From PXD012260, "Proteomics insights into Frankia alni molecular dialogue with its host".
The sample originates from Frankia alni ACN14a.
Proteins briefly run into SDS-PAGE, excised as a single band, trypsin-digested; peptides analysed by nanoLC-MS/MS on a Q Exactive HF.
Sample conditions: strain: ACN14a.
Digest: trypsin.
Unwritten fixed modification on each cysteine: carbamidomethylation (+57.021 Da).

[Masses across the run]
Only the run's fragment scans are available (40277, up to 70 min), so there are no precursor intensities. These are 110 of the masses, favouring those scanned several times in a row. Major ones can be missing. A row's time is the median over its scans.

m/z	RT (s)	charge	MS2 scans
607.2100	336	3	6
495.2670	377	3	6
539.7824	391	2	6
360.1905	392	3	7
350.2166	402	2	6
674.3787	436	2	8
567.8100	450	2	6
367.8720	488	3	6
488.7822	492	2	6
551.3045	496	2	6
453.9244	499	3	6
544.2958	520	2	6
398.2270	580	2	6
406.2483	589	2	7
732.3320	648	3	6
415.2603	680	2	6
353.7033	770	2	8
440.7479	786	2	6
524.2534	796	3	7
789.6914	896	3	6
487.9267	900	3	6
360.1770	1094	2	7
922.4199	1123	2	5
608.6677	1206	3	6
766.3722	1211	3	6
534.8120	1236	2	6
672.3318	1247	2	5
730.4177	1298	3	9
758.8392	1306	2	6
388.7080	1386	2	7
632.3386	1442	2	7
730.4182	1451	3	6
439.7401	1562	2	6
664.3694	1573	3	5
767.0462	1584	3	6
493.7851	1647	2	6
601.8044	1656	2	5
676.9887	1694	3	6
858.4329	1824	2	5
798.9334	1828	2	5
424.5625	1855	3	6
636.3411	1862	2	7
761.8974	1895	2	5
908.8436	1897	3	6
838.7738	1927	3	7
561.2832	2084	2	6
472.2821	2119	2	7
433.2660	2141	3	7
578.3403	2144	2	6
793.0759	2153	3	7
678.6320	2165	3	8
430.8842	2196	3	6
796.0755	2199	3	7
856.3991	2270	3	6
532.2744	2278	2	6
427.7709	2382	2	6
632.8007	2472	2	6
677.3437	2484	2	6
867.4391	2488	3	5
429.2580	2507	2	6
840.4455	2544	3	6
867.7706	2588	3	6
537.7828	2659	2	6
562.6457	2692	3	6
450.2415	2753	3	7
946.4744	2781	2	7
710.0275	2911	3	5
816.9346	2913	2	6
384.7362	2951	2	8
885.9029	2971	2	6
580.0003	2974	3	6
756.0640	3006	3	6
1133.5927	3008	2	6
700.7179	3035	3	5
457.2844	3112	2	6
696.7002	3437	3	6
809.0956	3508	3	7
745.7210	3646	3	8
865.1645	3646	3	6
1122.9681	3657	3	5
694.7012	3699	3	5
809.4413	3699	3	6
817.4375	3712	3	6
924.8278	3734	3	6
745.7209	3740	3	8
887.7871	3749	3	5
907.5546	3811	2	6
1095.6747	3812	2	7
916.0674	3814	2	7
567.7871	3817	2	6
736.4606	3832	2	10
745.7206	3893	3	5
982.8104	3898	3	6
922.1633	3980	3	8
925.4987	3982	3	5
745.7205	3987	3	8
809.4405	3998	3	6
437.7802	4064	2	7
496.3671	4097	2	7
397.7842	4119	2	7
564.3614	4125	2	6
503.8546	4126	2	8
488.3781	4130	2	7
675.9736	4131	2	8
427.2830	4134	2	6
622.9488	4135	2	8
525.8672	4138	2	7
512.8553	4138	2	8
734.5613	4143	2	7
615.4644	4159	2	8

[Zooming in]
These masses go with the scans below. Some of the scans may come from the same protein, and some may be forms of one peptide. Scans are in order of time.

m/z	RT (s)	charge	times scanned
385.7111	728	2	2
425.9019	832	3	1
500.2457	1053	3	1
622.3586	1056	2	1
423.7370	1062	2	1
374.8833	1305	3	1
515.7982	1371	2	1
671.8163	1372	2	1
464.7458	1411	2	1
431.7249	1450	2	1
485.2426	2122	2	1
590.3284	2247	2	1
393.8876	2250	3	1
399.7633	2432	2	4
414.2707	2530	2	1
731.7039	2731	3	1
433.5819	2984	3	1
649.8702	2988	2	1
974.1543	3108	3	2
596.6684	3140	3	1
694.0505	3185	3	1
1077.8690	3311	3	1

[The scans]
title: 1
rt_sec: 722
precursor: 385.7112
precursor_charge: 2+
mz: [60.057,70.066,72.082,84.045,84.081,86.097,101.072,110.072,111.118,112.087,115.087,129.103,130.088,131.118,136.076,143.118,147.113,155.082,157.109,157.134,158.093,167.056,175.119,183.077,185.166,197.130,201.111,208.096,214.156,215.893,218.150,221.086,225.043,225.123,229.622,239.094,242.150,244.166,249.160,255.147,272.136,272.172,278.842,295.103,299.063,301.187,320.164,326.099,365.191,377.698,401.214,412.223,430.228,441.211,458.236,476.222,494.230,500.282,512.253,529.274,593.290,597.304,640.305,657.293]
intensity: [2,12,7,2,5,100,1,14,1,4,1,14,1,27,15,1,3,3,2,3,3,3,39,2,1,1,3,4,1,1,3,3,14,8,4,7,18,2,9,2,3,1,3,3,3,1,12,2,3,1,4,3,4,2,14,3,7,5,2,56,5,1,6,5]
Candidate peptides:
* LQAGPER (confidence 0.65)
Peak labels: y(1) at 175.119, y(3) at 401.214, y(4) at 458.236, y(4)²⁺ at 229.622, y(5) at 529.274, b(2) at 242.150, y(1)-H2O at 157.109, y(1)-NH3 at 158.093, y(4)-NH3 at 441.211, y(6)-NH3 at 640.305, y(6)-H2O²⁺ at 320.164, b(2)-NH3 at 225.123, a(2) at 214.156, internal GP at 155.082, P immonium at 70.066, E-H2O immonium at 84.045, L/I immonium at 86.097, Q immonium at 101.072, R-NH3 immonium at 112.087

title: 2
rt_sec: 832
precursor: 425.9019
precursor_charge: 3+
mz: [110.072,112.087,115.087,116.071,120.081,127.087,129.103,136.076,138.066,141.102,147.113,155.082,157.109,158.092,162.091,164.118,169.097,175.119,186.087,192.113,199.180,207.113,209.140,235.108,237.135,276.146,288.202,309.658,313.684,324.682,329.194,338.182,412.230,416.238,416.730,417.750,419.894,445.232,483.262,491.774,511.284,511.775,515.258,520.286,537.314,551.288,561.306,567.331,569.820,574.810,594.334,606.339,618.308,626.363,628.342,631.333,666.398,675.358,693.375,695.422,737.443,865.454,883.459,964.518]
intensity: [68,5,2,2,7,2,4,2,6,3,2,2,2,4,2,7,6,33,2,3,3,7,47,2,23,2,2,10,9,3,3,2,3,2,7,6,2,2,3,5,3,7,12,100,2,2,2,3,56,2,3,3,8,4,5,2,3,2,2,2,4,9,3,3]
Candidate peptides:
* HVGPTRLPQDR (confidence 0.99)
Peak labels: y(1) at 175.119, y(4) at 515.258, y(5) at 628.342, y(8)²⁺ at 491.774, y(9)²⁺ at 520.286, y(10)²⁺ at 569.820, b(2) at 237.135, b(6)²⁺ at 324.682, y(1)-H2O at 157.109, y(1)-NH3 at 158.092, y(8)-NH3²⁺ at 483.262, y(9)-H2O²⁺ at 511.284, y(9)-NH3²⁺ at 511.775, y(10)-NH3²⁺ at 561.306, b(3)-H2O at 276.146, b(6)-NH3 at 631.333, a(2) at 209.140, prec-H2O³⁺ at 419.894, internal GP-CO at 127.087, internal GP at 155.082, internal GPTR at 412.230, H immonium at 110.072, R-NH3 immonium at 112.087

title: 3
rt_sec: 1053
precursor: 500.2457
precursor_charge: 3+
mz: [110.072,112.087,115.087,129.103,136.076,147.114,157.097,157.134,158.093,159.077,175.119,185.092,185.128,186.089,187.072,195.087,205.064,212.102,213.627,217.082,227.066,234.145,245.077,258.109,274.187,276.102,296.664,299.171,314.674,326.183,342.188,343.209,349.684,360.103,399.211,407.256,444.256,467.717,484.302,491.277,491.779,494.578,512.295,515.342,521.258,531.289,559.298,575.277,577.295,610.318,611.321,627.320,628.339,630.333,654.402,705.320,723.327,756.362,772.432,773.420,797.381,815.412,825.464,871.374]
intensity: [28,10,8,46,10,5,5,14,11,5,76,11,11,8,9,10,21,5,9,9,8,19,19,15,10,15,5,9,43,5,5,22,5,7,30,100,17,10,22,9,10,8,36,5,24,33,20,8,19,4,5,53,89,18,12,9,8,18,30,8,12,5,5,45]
Candidate peptides:
* RGGAGLDEDPSTPAR (confidence 0.99)
Peak labels: y(1) at 175.119, y(3) at 343.209, y(4) at 444.256, y(5) at 531.289, y(6) at 628.339, y(6)²⁺ at 314.674, b(4) at 342.188, b(5) at 399.211, b(6) at 512.295, b(7) at 627.320, b(8) at 756.362, y(1)-NH3 at 158.093, y(3)-NH3 at 326.183, y(4)-H2O²⁺ at 213.627, y(6)-NH3 at 611.321, a(6) at 484.302, internal PS-CO at 157.097, internal PS at 185.092, internal GGA at 186.089, internal DE-CO at 217.082, internal DE-H2O at 227.066, internal DE at 245.077, internal GAGL at 299.171, internal DED at 360.103, R-NH3 immonium at 112.087

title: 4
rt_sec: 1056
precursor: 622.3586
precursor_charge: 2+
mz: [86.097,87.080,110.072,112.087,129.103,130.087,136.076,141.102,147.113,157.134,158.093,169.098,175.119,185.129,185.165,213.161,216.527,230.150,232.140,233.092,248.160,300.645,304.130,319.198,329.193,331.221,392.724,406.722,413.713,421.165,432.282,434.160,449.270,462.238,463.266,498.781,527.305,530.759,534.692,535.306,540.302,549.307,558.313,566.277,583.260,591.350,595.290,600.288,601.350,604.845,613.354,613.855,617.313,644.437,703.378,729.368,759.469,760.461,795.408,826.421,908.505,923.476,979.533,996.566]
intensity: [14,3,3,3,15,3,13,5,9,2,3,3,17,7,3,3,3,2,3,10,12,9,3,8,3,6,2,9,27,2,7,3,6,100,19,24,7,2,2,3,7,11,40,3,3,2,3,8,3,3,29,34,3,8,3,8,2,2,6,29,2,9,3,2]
Candidate peptides:
* GRRDDIVLATK (confidence 0.99)
Peak labels: y(1) at 147.113, y(2) at 248.160, y(3) at 319.198, y(4) at 432.282, y(6) at 644.437, y(7) at 759.469, b(5) at 600.288, b(5)²⁺ at 300.645, b(7)²⁺ at 406.722, b(8)²⁺ at 463.266, b(9) at 996.566, b(9)²⁺ at 498.781, b(10)²⁺ at 549.307, y(1)-H2O at 129.103, y(1)-NH3 at 130.087, y(2)-H2O at 230.150, b(5)-NH3 at 583.260, b(7)-NH3 at 795.408, b(8)-NH3 at 908.505, b(9)-NH3 at 979.533, b(10)-H2O²⁺ at 540.302, prec-H2O²⁺ at 613.354, prec-NH3²⁺ at 613.855, L/I immonium at 86.097, R-NH3 immonium at 112.087

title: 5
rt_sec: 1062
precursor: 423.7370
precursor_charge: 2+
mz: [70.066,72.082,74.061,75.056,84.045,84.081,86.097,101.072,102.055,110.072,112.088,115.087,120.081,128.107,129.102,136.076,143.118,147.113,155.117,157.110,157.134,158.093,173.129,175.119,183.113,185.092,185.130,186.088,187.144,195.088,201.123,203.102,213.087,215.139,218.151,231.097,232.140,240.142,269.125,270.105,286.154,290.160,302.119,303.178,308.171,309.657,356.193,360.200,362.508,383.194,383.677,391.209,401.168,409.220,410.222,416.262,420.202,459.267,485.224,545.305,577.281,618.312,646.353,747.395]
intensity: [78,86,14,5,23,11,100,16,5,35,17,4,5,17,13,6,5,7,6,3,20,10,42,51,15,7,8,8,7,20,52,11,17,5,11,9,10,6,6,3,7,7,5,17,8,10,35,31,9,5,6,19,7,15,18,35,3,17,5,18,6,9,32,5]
Candidate peptides:
* VTTEIAGR (confidence 0.99)
Peak labels: y(1) at 175.119, y(2) at 232.140, y(3) at 303.178, y(4) at 416.262, y(5) at 545.305, y(6) at 646.353, y(7) at 747.395, b(2) at 201.123, y(1)-H2O at 157.110, y(1)-NH3 at 158.093, y(3)-NH3 at 286.154, b(2)-H2O at 183.113, a(2) at 173.129, internal IA-CO at 157.134, internal TT-H2O at 185.092, internal IA at 185.130, internal TT at 203.102, internal TE-H2O at 213.087, internal TE at 231.097, V immonium at 72.082, T immonium at 74.061, E-H2O immonium at 84.045, L/I immonium at 86.097, E immonium at 102.055, R-NH3 immonium at 112.088
Likely interfering peptide: HGLTPDGQVGQR (3+, m/z 422.22): b(2) at 195.088, b(3) at 308.171, y(3) at 360.200, b(4) at 409.220, y(4) at 459.267

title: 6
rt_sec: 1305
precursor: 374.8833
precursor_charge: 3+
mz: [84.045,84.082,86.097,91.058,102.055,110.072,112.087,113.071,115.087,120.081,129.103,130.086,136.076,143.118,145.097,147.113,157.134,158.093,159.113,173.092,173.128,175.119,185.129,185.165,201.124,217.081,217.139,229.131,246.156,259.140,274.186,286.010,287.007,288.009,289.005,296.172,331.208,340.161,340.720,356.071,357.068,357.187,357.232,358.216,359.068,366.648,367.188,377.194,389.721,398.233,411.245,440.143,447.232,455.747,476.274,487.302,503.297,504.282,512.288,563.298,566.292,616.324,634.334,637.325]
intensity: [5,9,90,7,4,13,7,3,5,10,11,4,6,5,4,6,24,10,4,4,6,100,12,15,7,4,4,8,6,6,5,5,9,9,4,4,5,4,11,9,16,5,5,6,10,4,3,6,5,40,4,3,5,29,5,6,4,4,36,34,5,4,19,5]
Candidate peptides:
* VLDDRLHVR (confidence 0.99)
Peak labels: y(1) at 175.119, y(2) at 274.186, y(3) at 411.245, y(5)²⁺ at 340.720, y(6)²⁺ at 398.233, y(7)²⁺ at 455.747, y(8)²⁺ at 512.288, y(1)-NH3 at 158.093, y(6)-NH3²⁺ at 389.721, y(7)-NH3²⁺ at 447.232, a(2) at 185.165, L/I immonium at 86.097, H immonium at 110.072, R-NH3 immonium at 112.087

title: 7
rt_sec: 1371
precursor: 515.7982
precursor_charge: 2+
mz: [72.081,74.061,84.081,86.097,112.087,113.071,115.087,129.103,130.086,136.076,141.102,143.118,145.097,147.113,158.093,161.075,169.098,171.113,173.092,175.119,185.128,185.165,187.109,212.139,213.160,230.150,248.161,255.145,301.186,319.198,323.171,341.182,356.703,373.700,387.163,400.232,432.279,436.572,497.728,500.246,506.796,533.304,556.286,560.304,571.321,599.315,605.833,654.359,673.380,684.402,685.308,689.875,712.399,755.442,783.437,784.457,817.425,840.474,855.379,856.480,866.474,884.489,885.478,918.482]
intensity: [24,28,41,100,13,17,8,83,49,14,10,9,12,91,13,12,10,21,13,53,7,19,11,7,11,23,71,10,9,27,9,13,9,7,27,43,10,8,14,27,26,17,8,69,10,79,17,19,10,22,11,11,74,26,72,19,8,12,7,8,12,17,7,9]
Against scan 4, this peptide measures about 213.12 Da lighter. The peaks in common include that scan's y(1), y(2), y(3) and y(4). Moved by the same mass, divided by the ion's charge: that scan's b(5) to 387.163 (b(3) here), b(8)²⁺ to 356.703 (b(6)²⁺ here), b(9) to 783.437 (b(7) here).
Candidate peptides:
* RDDIVLATK (confidence 0.98)
Peak labels: y(1) at 147.113, y(2) at 248.161, y(3) at 319.198, y(4) at 432.279, b(3) at 387.163, b(4) at 500.246, b(5) at 599.315, b(6) at 712.399, b(6)²⁺ at 356.703, b(7) at 783.437, b(8) at 884.489, y(1)-H2O at 129.103, y(1)-NH3 at 130.086, y(2)-H2O at 230.150, y(3)-H2O at 301.186, y(8)-H2O at 856.480, b(8)-H2O at 866.474, a(5) at 571.321, a(6) at 684.402, a(7) at 755.442, prec-H2O²⁺ at 506.796, internal AT-CO at 145.097, internal AT at 173.092, internal LA at 185.128, internal IV-CO at 185.165, internal IV at 213.160, V immonium at 72.081, T immonium at 74.061, K-NH3 immonium at 84.081, L/I immonium at 86.097, R-NH3 immonium at 112.087

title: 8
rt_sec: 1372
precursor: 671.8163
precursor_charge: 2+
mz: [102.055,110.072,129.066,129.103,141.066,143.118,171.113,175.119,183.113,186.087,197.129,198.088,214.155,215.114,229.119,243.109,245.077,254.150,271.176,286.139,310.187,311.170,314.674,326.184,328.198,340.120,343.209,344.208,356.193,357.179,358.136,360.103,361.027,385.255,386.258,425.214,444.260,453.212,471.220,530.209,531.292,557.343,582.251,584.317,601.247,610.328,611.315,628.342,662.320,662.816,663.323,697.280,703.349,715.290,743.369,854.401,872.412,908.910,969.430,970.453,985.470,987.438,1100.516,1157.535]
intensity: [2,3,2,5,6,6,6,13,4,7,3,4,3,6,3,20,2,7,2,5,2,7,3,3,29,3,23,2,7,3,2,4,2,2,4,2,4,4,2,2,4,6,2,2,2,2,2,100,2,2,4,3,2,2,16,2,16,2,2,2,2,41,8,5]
Against scan 3, this peptide measures about 156.10 Da lighter. Shared peaks include that scan's y(1), y(3), y(4), y(5) and y(6). Moved by the same mass: that scan's b(4) to 186.087 (b(3) here), b(5) to 243.109 (b(4) here), b(6) to 356.193 (b(5) here), b(7) to 471.220 (b(6) here).
Candidate peptides:
* GGAGLDEDPSTPAR (confidence 0.99)
Peak labels: y(1) at 175.119, y(3) at 343.209, y(4) at 444.260, y(5) at 531.292, y(6) at 628.342, y(7) at 743.369, y(8) at 872.412, y(9) at 987.438, y(10) at 1100.516, y(11) at 1157.535, b(3) at 186.087, b(4) at 243.109, b(5) at 356.193, b(6) at 471.220, b(8) at 715.290, y(3)-NH3 at 326.184, y(6)-H2O at 610.328, y(6)-NH3 at 611.315, y(8)-H2O at 854.401, y(9)-H2O at 969.430, b(6)-H2O at 453.212, b(7)-H2O at 582.251, b(8)-H2O at 697.280, a(4) at 215.114, a(5) at 328.198, prec-H2O²⁺ at 662.816, internal GA at 129.066, internal GL-CO at 143.118, internal GL at 171.113, internal LD at 229.119, internal DE at 245.077, internal GLD at 286.139, internal AGLD at 357.179, internal DED at 360.103, E immonium at 102.055, prec-H2O²⁺ iso1 at 663.323

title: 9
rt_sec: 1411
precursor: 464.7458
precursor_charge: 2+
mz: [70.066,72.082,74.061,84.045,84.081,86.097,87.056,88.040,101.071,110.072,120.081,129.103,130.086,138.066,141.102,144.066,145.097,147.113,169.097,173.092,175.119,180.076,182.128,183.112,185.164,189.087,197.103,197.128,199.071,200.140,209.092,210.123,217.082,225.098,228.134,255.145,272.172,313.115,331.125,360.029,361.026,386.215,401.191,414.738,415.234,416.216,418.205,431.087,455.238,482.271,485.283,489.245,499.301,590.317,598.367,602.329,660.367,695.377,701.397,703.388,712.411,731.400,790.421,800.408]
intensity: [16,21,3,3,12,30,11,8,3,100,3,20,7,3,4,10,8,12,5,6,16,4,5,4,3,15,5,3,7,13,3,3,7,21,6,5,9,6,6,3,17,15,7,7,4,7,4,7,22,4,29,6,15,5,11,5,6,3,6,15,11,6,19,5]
Candidate peptides:
* DTNLVNPR (confidence 0.99)
Peak labels: y(1) at 175.119, y(2) at 272.172, y(3) at 386.215, y(4) at 485.283, y(5) at 598.367, y(6) at 712.411, b(2) at 217.082, b(3) at 331.125, y(2)-NH3 at 255.145, b(2)-H2O at 199.071, b(3)-H2O at 313.115, a(1) at 88.040, a(2) at 189.087, P immonium at 70.066, V immonium at 72.082, T immonium at 74.061, L/I immonium at 86.097, N immonium at 87.056

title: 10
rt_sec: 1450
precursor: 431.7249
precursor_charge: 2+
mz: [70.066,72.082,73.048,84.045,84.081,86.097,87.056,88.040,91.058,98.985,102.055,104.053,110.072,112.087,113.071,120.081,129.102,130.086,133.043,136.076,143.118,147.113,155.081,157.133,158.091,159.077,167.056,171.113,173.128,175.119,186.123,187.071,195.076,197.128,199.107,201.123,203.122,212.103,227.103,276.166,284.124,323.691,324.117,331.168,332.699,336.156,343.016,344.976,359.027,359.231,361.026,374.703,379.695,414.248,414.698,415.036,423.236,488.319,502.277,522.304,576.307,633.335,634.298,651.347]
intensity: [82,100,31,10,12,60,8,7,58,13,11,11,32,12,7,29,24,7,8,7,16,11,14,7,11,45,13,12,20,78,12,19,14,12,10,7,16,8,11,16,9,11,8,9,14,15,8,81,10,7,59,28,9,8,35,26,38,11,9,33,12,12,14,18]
Candidate peptides:
* NPEVFTR (confidence 0.99)
Peak labels: y(1) at 175.119, y(2) at 276.166, y(3) at 423.236, y(4) at 522.304, y(5) at 651.347, y(6)²⁺ at 374.703, b(2) at 212.103, y(1)-NH3 at 158.091, y(5)-H2O at 633.335, b(2)-NH3 at 195.076, b(3)-NH3 at 324.117, a(1) at 87.056, P immonium at 70.066, V immonium at 72.082, E-H2O immonium at 84.045, E immonium at 102.055, R-NH3 immonium at 112.087, F immonium at 120.081

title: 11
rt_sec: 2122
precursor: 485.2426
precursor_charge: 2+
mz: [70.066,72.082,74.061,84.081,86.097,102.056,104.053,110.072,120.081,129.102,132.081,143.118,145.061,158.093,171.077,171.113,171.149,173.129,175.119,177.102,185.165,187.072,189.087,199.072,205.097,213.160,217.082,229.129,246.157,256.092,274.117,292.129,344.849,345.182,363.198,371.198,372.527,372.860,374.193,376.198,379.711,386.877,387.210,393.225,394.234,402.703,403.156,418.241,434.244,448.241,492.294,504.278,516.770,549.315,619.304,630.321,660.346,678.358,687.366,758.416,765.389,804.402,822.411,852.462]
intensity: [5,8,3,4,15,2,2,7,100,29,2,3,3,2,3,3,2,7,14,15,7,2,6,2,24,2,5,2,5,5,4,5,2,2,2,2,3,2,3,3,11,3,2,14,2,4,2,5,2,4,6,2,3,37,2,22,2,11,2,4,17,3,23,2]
Candidate peptides:
* FGSEGVFAR (confidence 0.99)
Peak labels: y(1) at 175.119, y(2) at 246.157, y(3) at 393.225, y(4) at 492.294, y(5) at 549.315, y(6) at 678.358, y(7) at 765.389, y(8) at 822.411, b(2) at 205.097, b(3) at 292.129, y(1)-NH3 at 158.093, y(2)-NH3 at 229.129, y(3)-NH3 at 376.198, y(6)-H2O at 660.346, y(7)-H2O²⁺ at 374.193, y(8)-H2O at 804.402, y(8)-H2O²⁺ at 402.703, b(3)-H2O at 274.117, a(2) at 177.102, internal GS at 145.061, internal EG at 187.072, internal SE-CO at 189.087, internal SE-H2O at 199.072, internal SE at 217.082, V immonium at 72.082, E immonium at 102.056, F immonium at 120.081

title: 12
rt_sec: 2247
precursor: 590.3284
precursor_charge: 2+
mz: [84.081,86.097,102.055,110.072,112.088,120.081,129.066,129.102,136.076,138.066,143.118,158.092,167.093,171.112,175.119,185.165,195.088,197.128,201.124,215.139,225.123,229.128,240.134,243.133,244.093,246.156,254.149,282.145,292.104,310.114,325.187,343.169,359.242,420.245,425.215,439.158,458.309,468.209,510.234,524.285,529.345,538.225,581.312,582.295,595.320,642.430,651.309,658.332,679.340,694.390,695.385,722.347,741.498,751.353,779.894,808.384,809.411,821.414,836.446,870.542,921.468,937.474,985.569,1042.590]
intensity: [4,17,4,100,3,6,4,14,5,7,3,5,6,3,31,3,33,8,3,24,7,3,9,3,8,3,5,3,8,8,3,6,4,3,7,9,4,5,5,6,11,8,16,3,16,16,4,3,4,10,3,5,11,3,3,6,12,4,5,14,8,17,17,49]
Candidate peptides:
* HGDEVIAVLAR (confidence 0.99)
Peak labels: y(1) at 175.119, y(2) at 246.156, y(3) at 359.242, y(4) at 458.309, y(5) at 529.345, y(6) at 642.430, y(7) at 741.498, y(8) at 870.542, y(9) at 985.569, y(10) at 1042.590, b(2) at 195.088, b(3) at 310.114, b(4) at 439.158, b(5) at 538.225, b(6) at 651.309, b(7) at 722.347, b(8) at 821.414, y(1)-NH3 at 158.092, y(2)-NH3 at 229.128, b(3)-H2O at 292.104, a(2) at 167.093, a(5) at 510.234, internal AV-CO at 143.118, internal AV at 171.112, L/I immonium at 86.097, E immonium at 102.055, H immonium at 110.072, R-NH3 immonium at 112.088

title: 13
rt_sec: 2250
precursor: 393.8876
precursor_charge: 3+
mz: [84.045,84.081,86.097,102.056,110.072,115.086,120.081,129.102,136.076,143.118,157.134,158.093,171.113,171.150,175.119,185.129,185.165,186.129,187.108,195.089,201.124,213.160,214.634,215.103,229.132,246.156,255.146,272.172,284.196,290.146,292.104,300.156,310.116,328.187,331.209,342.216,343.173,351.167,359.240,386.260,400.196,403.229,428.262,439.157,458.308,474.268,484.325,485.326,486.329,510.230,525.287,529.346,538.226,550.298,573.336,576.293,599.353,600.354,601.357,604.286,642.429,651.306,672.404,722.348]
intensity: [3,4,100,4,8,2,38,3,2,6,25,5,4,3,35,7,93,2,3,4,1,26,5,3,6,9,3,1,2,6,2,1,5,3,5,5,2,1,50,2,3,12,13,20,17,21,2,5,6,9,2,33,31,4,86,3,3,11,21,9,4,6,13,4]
The same neutral mass as scan 12, at another charge and at about the same time. The peaks in common include scan 12's b(6), b(7), y(1), y(2), y(3), y(4), y(5) and y(6).
Candidate peptides:
* HGDEVIAVLAR (confidence 0.99)
Peak labels: y(1) at 175.119, y(2) at 246.156, y(3) at 359.240, y(4) at 458.308, y(5) at 529.346, y(6) at 642.429, b(2) at 195.089, b(3) at 310.116, b(4) at 439.157, b(5) at 538.226, b(6) at 651.306, b(7) at 722.348, y(1)-NH3 at 158.093, y(2)-NH3 at 229.132, y(3)-NH3 at 342.216, b(3)-H2O at 292.104, a(5) at 510.230, internal AV-CO at 143.118, internal IA-CO at 157.134, internal AV at 171.113, internal IA at 185.129, internal VI-CO at 185.165, internal VI at 213.160, internal VIA at 284.196, E-H2O immonium at 84.045, L/I immonium at 86.097, E immonium at 102.056, H immonium at 110.072
Likely interfering peptide: RADGFGFPGVR (3+, m/z 393.54): y(3) at 331.209, b(3) at 343.173, b(4) at 400.196, y(4) at 428.262, b(6) at 604.286

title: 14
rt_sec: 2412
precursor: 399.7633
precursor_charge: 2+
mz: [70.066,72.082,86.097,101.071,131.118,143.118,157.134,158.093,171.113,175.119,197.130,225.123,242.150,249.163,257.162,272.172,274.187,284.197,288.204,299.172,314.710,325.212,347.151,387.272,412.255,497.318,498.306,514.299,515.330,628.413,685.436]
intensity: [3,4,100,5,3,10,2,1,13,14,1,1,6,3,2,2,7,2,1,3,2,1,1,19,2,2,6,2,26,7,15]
Candidate peptides:
* LGLQIVR (confidence 0.98)
Peak labels: y(1) at 175.119, y(2) at 274.187, y(3) at 387.272, y(4) at 515.330, y(5) at 628.413, y(5)²⁺ at 314.710, y(6) at 685.436, b(2) at 171.113, b(3) at 284.197, b(4) at 412.255, y(1)-NH3 at 158.093, y(2)-NH3 at 257.162, y(4)-H2O at 497.318, y(4)-NH3 at 498.306, a(2) at 143.118, internal LQ at 242.150, internal GLQ at 299.172, V immonium at 72.082, L/I immonium at 86.097, Q immonium at 101.071

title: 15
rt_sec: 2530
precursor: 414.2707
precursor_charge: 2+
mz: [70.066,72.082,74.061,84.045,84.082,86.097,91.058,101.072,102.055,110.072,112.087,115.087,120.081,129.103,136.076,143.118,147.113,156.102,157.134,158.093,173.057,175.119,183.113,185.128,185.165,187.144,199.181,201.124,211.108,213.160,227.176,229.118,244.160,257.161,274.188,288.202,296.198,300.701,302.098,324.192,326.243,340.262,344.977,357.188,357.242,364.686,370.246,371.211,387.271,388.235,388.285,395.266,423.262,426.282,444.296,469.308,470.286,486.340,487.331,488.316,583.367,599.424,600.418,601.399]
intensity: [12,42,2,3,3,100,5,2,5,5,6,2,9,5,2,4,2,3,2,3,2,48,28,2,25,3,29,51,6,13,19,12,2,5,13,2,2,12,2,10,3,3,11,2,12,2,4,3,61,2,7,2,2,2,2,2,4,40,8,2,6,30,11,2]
Candidate peptides:
* EVLVLVR (confidence 0.99)
Peak labels: y(1) at 175.119, y(2) at 274.188, y(3) at 387.271, y(4) at 486.340, y(5) at 599.424, b(2) at 229.118, y(1)-NH3 at 158.093, y(2)-NH3 at 257.161, y(3)-NH3 at 370.246, y(4)-NH3 at 469.308, b(2)-H2O at 211.108, b(3)-H2O at 324.192, b(4)-H2O at 423.262, a(1) at 102.055, a(2) at 201.124, internal VL-CO at 185.165, internal VL at 213.160, internal LVL at 326.243, V immonium at 72.082, E-H2O immonium at 84.045, L/I immonium at 86.097, R-NH3 immonium at 112.087

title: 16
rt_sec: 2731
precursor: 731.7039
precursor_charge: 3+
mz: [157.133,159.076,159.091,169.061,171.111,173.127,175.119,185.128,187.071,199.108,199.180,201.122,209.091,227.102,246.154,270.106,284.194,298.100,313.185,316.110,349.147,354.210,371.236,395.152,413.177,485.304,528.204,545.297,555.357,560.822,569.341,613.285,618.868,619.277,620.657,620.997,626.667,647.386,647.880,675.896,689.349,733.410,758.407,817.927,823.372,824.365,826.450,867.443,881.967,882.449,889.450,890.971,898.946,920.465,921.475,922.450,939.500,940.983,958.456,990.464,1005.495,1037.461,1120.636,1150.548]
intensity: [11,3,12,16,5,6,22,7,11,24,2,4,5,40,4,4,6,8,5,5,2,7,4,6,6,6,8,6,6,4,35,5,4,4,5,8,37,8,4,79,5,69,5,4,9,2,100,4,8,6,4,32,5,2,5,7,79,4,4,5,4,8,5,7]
Candidate peptides:
* EGEPEWDGGVPVRTEAIPVR (confidence 0.99)
Peak labels: y(1) at 175.119, y(3) at 371.236, y(5) at 555.357, y(10)²⁺ at 569.341, y(12)²⁺ at 647.386, y(13)²⁺ at 675.896, y(14)²⁺ at 733.410, y(15)²⁺ at 826.450, y(16)²⁺ at 890.971, y(17)²⁺ at 939.500, y(17)³⁺ at 626.667, b(2) at 187.071, b(3) at 316.110, y(3)-NH3 at 354.210, y(10)-NH3²⁺ at 560.822, y(16)-H2O²⁺ at 881.967, y(16)-NH3²⁺ at 882.449, b(2)-H2O at 169.061, b(3)-H2O at 298.100, b(4)-H2O at 395.152, a(2) at 159.076, internal AI-CO at 157.133, internal AI at 185.128, internal EP-CO at 199.108, internal EP-H2O at 209.091, internal EP at 227.102, W immonium at 159.091

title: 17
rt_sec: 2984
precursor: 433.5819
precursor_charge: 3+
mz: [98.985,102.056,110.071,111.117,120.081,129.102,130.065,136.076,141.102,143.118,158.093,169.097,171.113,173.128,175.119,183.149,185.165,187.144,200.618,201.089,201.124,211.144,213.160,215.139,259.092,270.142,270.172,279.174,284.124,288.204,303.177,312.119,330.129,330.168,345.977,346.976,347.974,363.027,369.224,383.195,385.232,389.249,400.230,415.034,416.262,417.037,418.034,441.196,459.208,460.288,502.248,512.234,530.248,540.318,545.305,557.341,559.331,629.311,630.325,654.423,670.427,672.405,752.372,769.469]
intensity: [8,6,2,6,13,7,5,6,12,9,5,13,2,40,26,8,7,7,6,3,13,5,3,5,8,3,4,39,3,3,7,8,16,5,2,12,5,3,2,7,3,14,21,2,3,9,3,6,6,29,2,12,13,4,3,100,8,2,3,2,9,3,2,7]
Candidate peptides:
* SIEEAVLPATLR (confidence 0.99)
Peak labels: y(1) at 175.119, y(2) at 288.204, y(3) at 389.249, y(4) at 460.288, y(5) at 557.341, y(5)²⁺ at 279.174, y(6) at 670.427, b(2) at 201.124, b(3) at 330.168, b(4) at 459.208, b(5) at 530.248, b(6) at 629.311, y(1)-NH3 at 158.093, y(5)-NH3 at 540.318, y(5)-H2O²⁺ at 270.172, b(4)-H2O at 441.196, b(5)-H2O at 512.234, a(2) at 173.128, a(5) at 502.248, internal PA-CO at 141.102, internal AV-CO at 143.118, internal PA at 169.097, internal AV at 171.113, internal LP-CO at 183.149, internal VL-CO at 185.165, internal TL-CO at 187.144, internal EA at 201.089, internal LP at 211.144, internal VL at 213.160, internal TL at 215.139, internal EE at 259.092, internal EEA-H2O at 312.119, internal EEA at 330.129, E immonium at 102.056

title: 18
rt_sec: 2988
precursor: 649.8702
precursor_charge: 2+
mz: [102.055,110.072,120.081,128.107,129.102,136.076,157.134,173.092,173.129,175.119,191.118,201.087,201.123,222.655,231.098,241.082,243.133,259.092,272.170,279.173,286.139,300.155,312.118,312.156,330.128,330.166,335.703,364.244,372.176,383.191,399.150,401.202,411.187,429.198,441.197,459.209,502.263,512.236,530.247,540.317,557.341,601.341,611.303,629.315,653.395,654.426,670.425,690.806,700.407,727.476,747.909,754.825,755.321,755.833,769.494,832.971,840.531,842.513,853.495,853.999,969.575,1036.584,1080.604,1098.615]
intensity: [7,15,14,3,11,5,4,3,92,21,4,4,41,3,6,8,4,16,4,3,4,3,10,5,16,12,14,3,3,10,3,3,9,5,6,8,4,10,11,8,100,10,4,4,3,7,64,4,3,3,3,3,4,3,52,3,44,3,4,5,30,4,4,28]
Same neutral mass as scan 17, in a different charge state and at about the same time. The peaks in common include that scan's b(2), b(3), b(4), b(5), b(6), y(1), y(5) and y(6).
Candidate peptides:
* SIEEAVLPATLR (confidence 0.99)
Peak labels: y(1) at 175.119, y(5) at 557.341, y(6) at 670.425, y(7) at 769.494, y(8) at 840.531, y(9) at 969.575, y(10) at 1098.615, b(2) at 201.123, b(3) at 330.166, b(4) at 459.209, b(5) at 530.247, b(6) at 629.315, y(5)-NH3 at 540.317, y(6)-NH3 at 653.395, y(10)-H2O at 1080.604, b(3)-H2O at 312.156, b(4)-H2O at 441.197, b(5)-H2O at 512.236, b(6)-H2O at 611.303, a(2) at 173.129, internal AT at 173.092, internal EA at 201.087, internal EE-CO at 231.098, internal EE-H2O at 241.082, internal IE at 243.133, internal EE at 259.092, internal EAV at 300.155, internal EEA-H2O at 312.118, internal EEA at 330.128, internal IEE at 372.176, internal EEAV at 429.198, E immonium at 102.055

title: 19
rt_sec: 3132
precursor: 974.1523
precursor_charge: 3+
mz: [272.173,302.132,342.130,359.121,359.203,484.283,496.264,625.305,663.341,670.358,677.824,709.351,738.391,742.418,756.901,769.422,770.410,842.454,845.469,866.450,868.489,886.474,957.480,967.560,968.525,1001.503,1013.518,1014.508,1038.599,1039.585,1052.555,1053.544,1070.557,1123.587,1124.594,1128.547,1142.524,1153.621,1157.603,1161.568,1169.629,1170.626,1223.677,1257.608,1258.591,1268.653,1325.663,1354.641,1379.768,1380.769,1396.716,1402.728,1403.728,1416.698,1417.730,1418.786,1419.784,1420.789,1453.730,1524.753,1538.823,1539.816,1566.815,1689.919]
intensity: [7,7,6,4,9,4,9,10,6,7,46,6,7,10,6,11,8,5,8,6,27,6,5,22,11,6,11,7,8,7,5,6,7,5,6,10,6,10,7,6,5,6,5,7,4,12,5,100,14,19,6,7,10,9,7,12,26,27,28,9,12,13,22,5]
Candidate peptides:
* AVDRLDVVVADDGAGLPEDFQLEHSPR (confidence 0.99)
Peak labels: y(2) at 272.173, y(3) at 359.203, y(4) at 496.264, y(5) at 625.305, y(6) at 738.391, y(7) at 866.450, y(8) at 1013.518, y(9) at 1128.547, y(11) at 1354.641, y(11)²⁺ at 677.824, y(13) at 1524.753, b(6) at 670.358, b(7) at 769.422, b(8) at 868.489, b(9) at 967.560, b(9)²⁺ at 484.283, b(10) at 1038.599, b(11) at 1153.621, b(12) at 1268.653, b(13) at 1325.663, b(13)²⁺ at 663.341, b(14) at 1396.716, b(15) at 1453.730, b(16) at 1566.815, y(26)-NH3²⁺ at 1416.698, a(16) at 1538.823, internal PED at 342.130, internal ADDG at 359.121, a(16) iso1 at 1539.816

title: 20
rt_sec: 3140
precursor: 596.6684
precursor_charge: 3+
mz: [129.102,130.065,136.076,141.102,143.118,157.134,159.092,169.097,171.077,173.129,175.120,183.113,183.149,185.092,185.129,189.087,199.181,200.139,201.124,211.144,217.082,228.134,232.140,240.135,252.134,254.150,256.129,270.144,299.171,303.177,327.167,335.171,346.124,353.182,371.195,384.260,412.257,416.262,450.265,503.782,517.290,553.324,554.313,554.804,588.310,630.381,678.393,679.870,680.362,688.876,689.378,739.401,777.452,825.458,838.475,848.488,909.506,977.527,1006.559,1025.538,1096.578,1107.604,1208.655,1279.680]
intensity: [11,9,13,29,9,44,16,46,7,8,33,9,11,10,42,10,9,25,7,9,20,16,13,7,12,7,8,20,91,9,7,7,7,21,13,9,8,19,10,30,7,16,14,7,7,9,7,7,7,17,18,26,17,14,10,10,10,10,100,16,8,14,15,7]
Candidate peptides:
* ALNLPATTPAVWHAIGR (confidence 0.99)
Peak labels: y(1) at 175.120, y(2) at 232.140, y(4) at 416.262, y(5) at 553.324, y(6) at 739.401, y(7) at 838.475, y(8) at 909.506, y(9) at 1006.559, y(9)²⁺ at 503.782, y(10) at 1107.604, y(11) at 1208.655, y(13)²⁺ at 688.876, b(2) at 185.129, b(3) at 299.171, b(4) at 412.257, y(13)-H2O²⁺ at 679.870, y(13)-NH3²⁺ at 680.362, a(2) at 157.134, a(4) at 384.260, internal PA-CO at 141.102, internal PA at 169.097, internal LP-CO at 183.149, internal LN-CO at 200.139, internal LP at 211.144, internal LN at 228.134, internal PAT-H2O at 252.134, internal PAT at 270.144, internal PATT at 371.195, W immonium at 159.092, y(13)²⁺ iso1 at 689.378
Likely interfering peptide: TDEAFLDAIAK (2+, m/z 597.30): b(2) at 217.082, b(3) at 346.124, y(6) at 630.381, y(7) at 777.452, y(8) at 848.488, y(9) at 977.527

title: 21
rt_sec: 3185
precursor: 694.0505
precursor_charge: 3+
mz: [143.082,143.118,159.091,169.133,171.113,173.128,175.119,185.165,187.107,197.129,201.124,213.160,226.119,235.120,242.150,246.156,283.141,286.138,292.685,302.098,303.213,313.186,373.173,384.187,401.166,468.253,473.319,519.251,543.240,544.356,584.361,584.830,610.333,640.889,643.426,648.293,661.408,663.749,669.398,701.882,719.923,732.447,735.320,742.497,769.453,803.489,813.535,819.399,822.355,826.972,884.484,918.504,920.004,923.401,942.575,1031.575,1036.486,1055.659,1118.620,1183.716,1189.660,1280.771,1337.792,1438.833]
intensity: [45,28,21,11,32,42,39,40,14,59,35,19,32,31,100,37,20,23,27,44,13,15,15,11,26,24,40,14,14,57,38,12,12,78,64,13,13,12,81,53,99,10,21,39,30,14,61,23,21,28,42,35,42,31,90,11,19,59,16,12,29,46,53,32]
Candidate peptides:
* AAVADDVTGPQLEAVVAGLRK (confidence 0.99)
Peak labels: y(2) at 303.213, y(4) at 473.319, y(5) at 544.356, y(6) at 643.426, y(7) at 742.497, y(8) at 813.535, y(9) at 942.575, y(10) at 1055.659, y(11) at 1183.716, y(12) at 1280.771, y(12)²⁺ at 640.889, y(13) at 1337.792, y(13)²⁺ at 669.398, y(14) at 1438.833, y(14)²⁺ at 719.923, y(15)²⁺ at 769.453, y(16)²⁺ at 826.972, y(17)²⁺ at 884.484, y(18)²⁺ at 920.004, b(2) at 143.082, b(3) at 242.150, b(4) at 313.186, b(6) at 543.240, internal AV-CO at 143.118, internal AV at 171.113, internal VT-CO at 173.128, internal VT at 201.124, internal PQ at 226.119, internal GPQ at 283.141, internal VAD at 286.138, internal ADD at 302.098, internal DVTG at 373.173, internal TGPQ at 384.187, internal VADD at 401.166

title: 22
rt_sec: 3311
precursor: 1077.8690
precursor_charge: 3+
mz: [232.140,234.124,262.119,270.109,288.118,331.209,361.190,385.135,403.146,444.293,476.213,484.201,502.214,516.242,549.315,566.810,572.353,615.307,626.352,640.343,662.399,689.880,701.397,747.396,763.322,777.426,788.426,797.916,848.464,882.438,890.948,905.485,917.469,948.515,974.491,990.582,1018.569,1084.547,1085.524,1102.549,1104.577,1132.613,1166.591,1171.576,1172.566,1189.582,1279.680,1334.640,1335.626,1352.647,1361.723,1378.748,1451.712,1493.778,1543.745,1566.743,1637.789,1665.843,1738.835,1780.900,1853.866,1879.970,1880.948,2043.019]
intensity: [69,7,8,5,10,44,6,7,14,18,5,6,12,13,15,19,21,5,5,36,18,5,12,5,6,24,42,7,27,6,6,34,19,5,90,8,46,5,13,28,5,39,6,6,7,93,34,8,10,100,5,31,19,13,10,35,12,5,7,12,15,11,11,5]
Candidate peptides:
* IINHALDAGINFVDTADVYSQGESEQIVGR (confidence 0.99)
Peak labels: y(2) at 232.140, y(3) at 331.209, y(4) at 444.293, y(5) at 572.353, y(6) at 701.397, y(7) at 788.426, y(8) at 917.469, y(9) at 974.491, y(10) at 1102.549, y(11) at 1189.582, y(12) at 1352.647, y(13) at 1451.712, y(14) at 1566.743, y(15) at 1637.789, y(16) at 1738.835, y(17) at 1853.866, b(5) at 549.315, b(6) at 662.399, b(7) at 777.426, b(8) at 848.464, b(9) at 905.485, b(10) at 1018.569, b(11) at 1132.613, b(11)²⁺ at 566.810, b(12) at 1279.680, b(12)²⁺ at 640.343, b(13) at 1378.748, b(13)²⁺ at 689.880, b(14) at 1493.778, b(14)²⁺ at 747.396, b(15)²⁺ at 797.916, b(17) at 1780.900, b(17)²⁺ at 890.948, b(18) at 1879.970, b(19) at 2043.019, y(10)-H2O at 1084.547, y(10)-NH3 at 1085.524, y(11)-H2O at 1171.576, y(11)-NH3 at 1172.566, y(12)-H2O at 1334.640, y(12)-NH3 at 1335.626, b(13)-NH3 at 1361.723, b(17)-NH3²⁺ at 882.438, internal NF-CO at 234.124, internal NF at 262.119, internal DTA-H2O at 270.109, internal DTA at 288.118, internal NFV at 361.190, internal DTAD at 403.146, internal NFVD at 476.213

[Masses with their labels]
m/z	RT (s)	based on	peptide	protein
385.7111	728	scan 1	LQAGPER (uncertain)	histidine kinase (Q0RD49), if the peptide is right
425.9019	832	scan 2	HVGPTRLPQDR	TIGR02453 family protein (Q0RPS5)
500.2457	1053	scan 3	RGGAGLDEDPSTPAR	Aldoketoreductase (Q0REF1)
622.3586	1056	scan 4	GRRDDIVLATK	Aldoketoreductase (Q0REF1)
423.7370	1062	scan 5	VTTEIAGR	DUF445 domain-containing protein (Q0RHI4)
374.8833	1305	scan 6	VLDDRLHVR	DUF445 domain-containing protein (Q0RHI4)
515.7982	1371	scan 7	RDDIVLATK	Aldoketoreductase (Q0REF1)
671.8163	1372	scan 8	GGAGLDEDPSTPAR	Aldoketoreductase (Q0REF1)
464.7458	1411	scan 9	DTNLVNPR	histidine kinase (Q0RD49)
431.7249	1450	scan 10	NPEVFTR	DUF445 domain-containing protein (Q0RHI4)
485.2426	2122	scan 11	FGSEGVFAR	Aldoketoreductase (Q0REF1)
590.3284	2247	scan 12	HGDEVIAVLAR	histidine kinase (Q0RD49)
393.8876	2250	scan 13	HGDEVIAVLAR	histidine kinase (Q0RD49)
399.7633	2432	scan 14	LGLQIVR	histidine kinase (Q0RD49)
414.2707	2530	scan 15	EVLVLVR	histidine kinase (Q0RD49)
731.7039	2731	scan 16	EGEPEWDGGVPVRTEAIPVR	histidine kinase (Q0RD49)
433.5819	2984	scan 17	SIEEAVLPATLR	Aldoketoreductase (Q0REF1)
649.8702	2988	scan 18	SIEEAVLPATLR	Aldoketoreductase (Q0REF1)
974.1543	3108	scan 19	AVDRLDVVVADDGAGLPEDFQLEHSPR	histidine kinase (Q0RD49)
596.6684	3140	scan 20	ALNLPATTPAVWHAIGR	histidine kinase (Q0RD49)
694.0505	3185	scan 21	AAVADDVTGPQLEAVVAGLRK	TIGR02453 family protein (Q0RPS5)
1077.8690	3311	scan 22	IINHALDAGINFVDTADVYSQGESEQIVGR	Aldoketoreductase (Q0REF1)

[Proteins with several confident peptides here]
- Scans 2 and 21: 2 peptides of TIGR02453 family protein (FRAAL1804, Q0RPS5). These scans cover residues 119-139 and 209-219 of its 221 residues.
- Scans 3, 4, 7, 8, 11, 17, 18 and 22: 7 peptides of Aldoketoreductase (FRAAL5526, Q0REF1). These scans cover residues 37-66, 70-80, 186-197, 229-237 and 239-253 of its 348 residues.
- Scans 5, 6 and 10: 3 peptides of DUF445 domain-containing protein (FRAAL4400, Q0RHI4). These scans cover residues 142-149, 190-198 and 214-220 of its 423 residues.
- Scans 9, 12, 13, 14, 15, 16, 19 and 20: 7 peptides of histidine kinase (FRAAL6000, Q0RD49). These scans cover residues 98-136, 220-236, 265-271 and 421-454 of its 486 residues. Scan 1 may belong here too.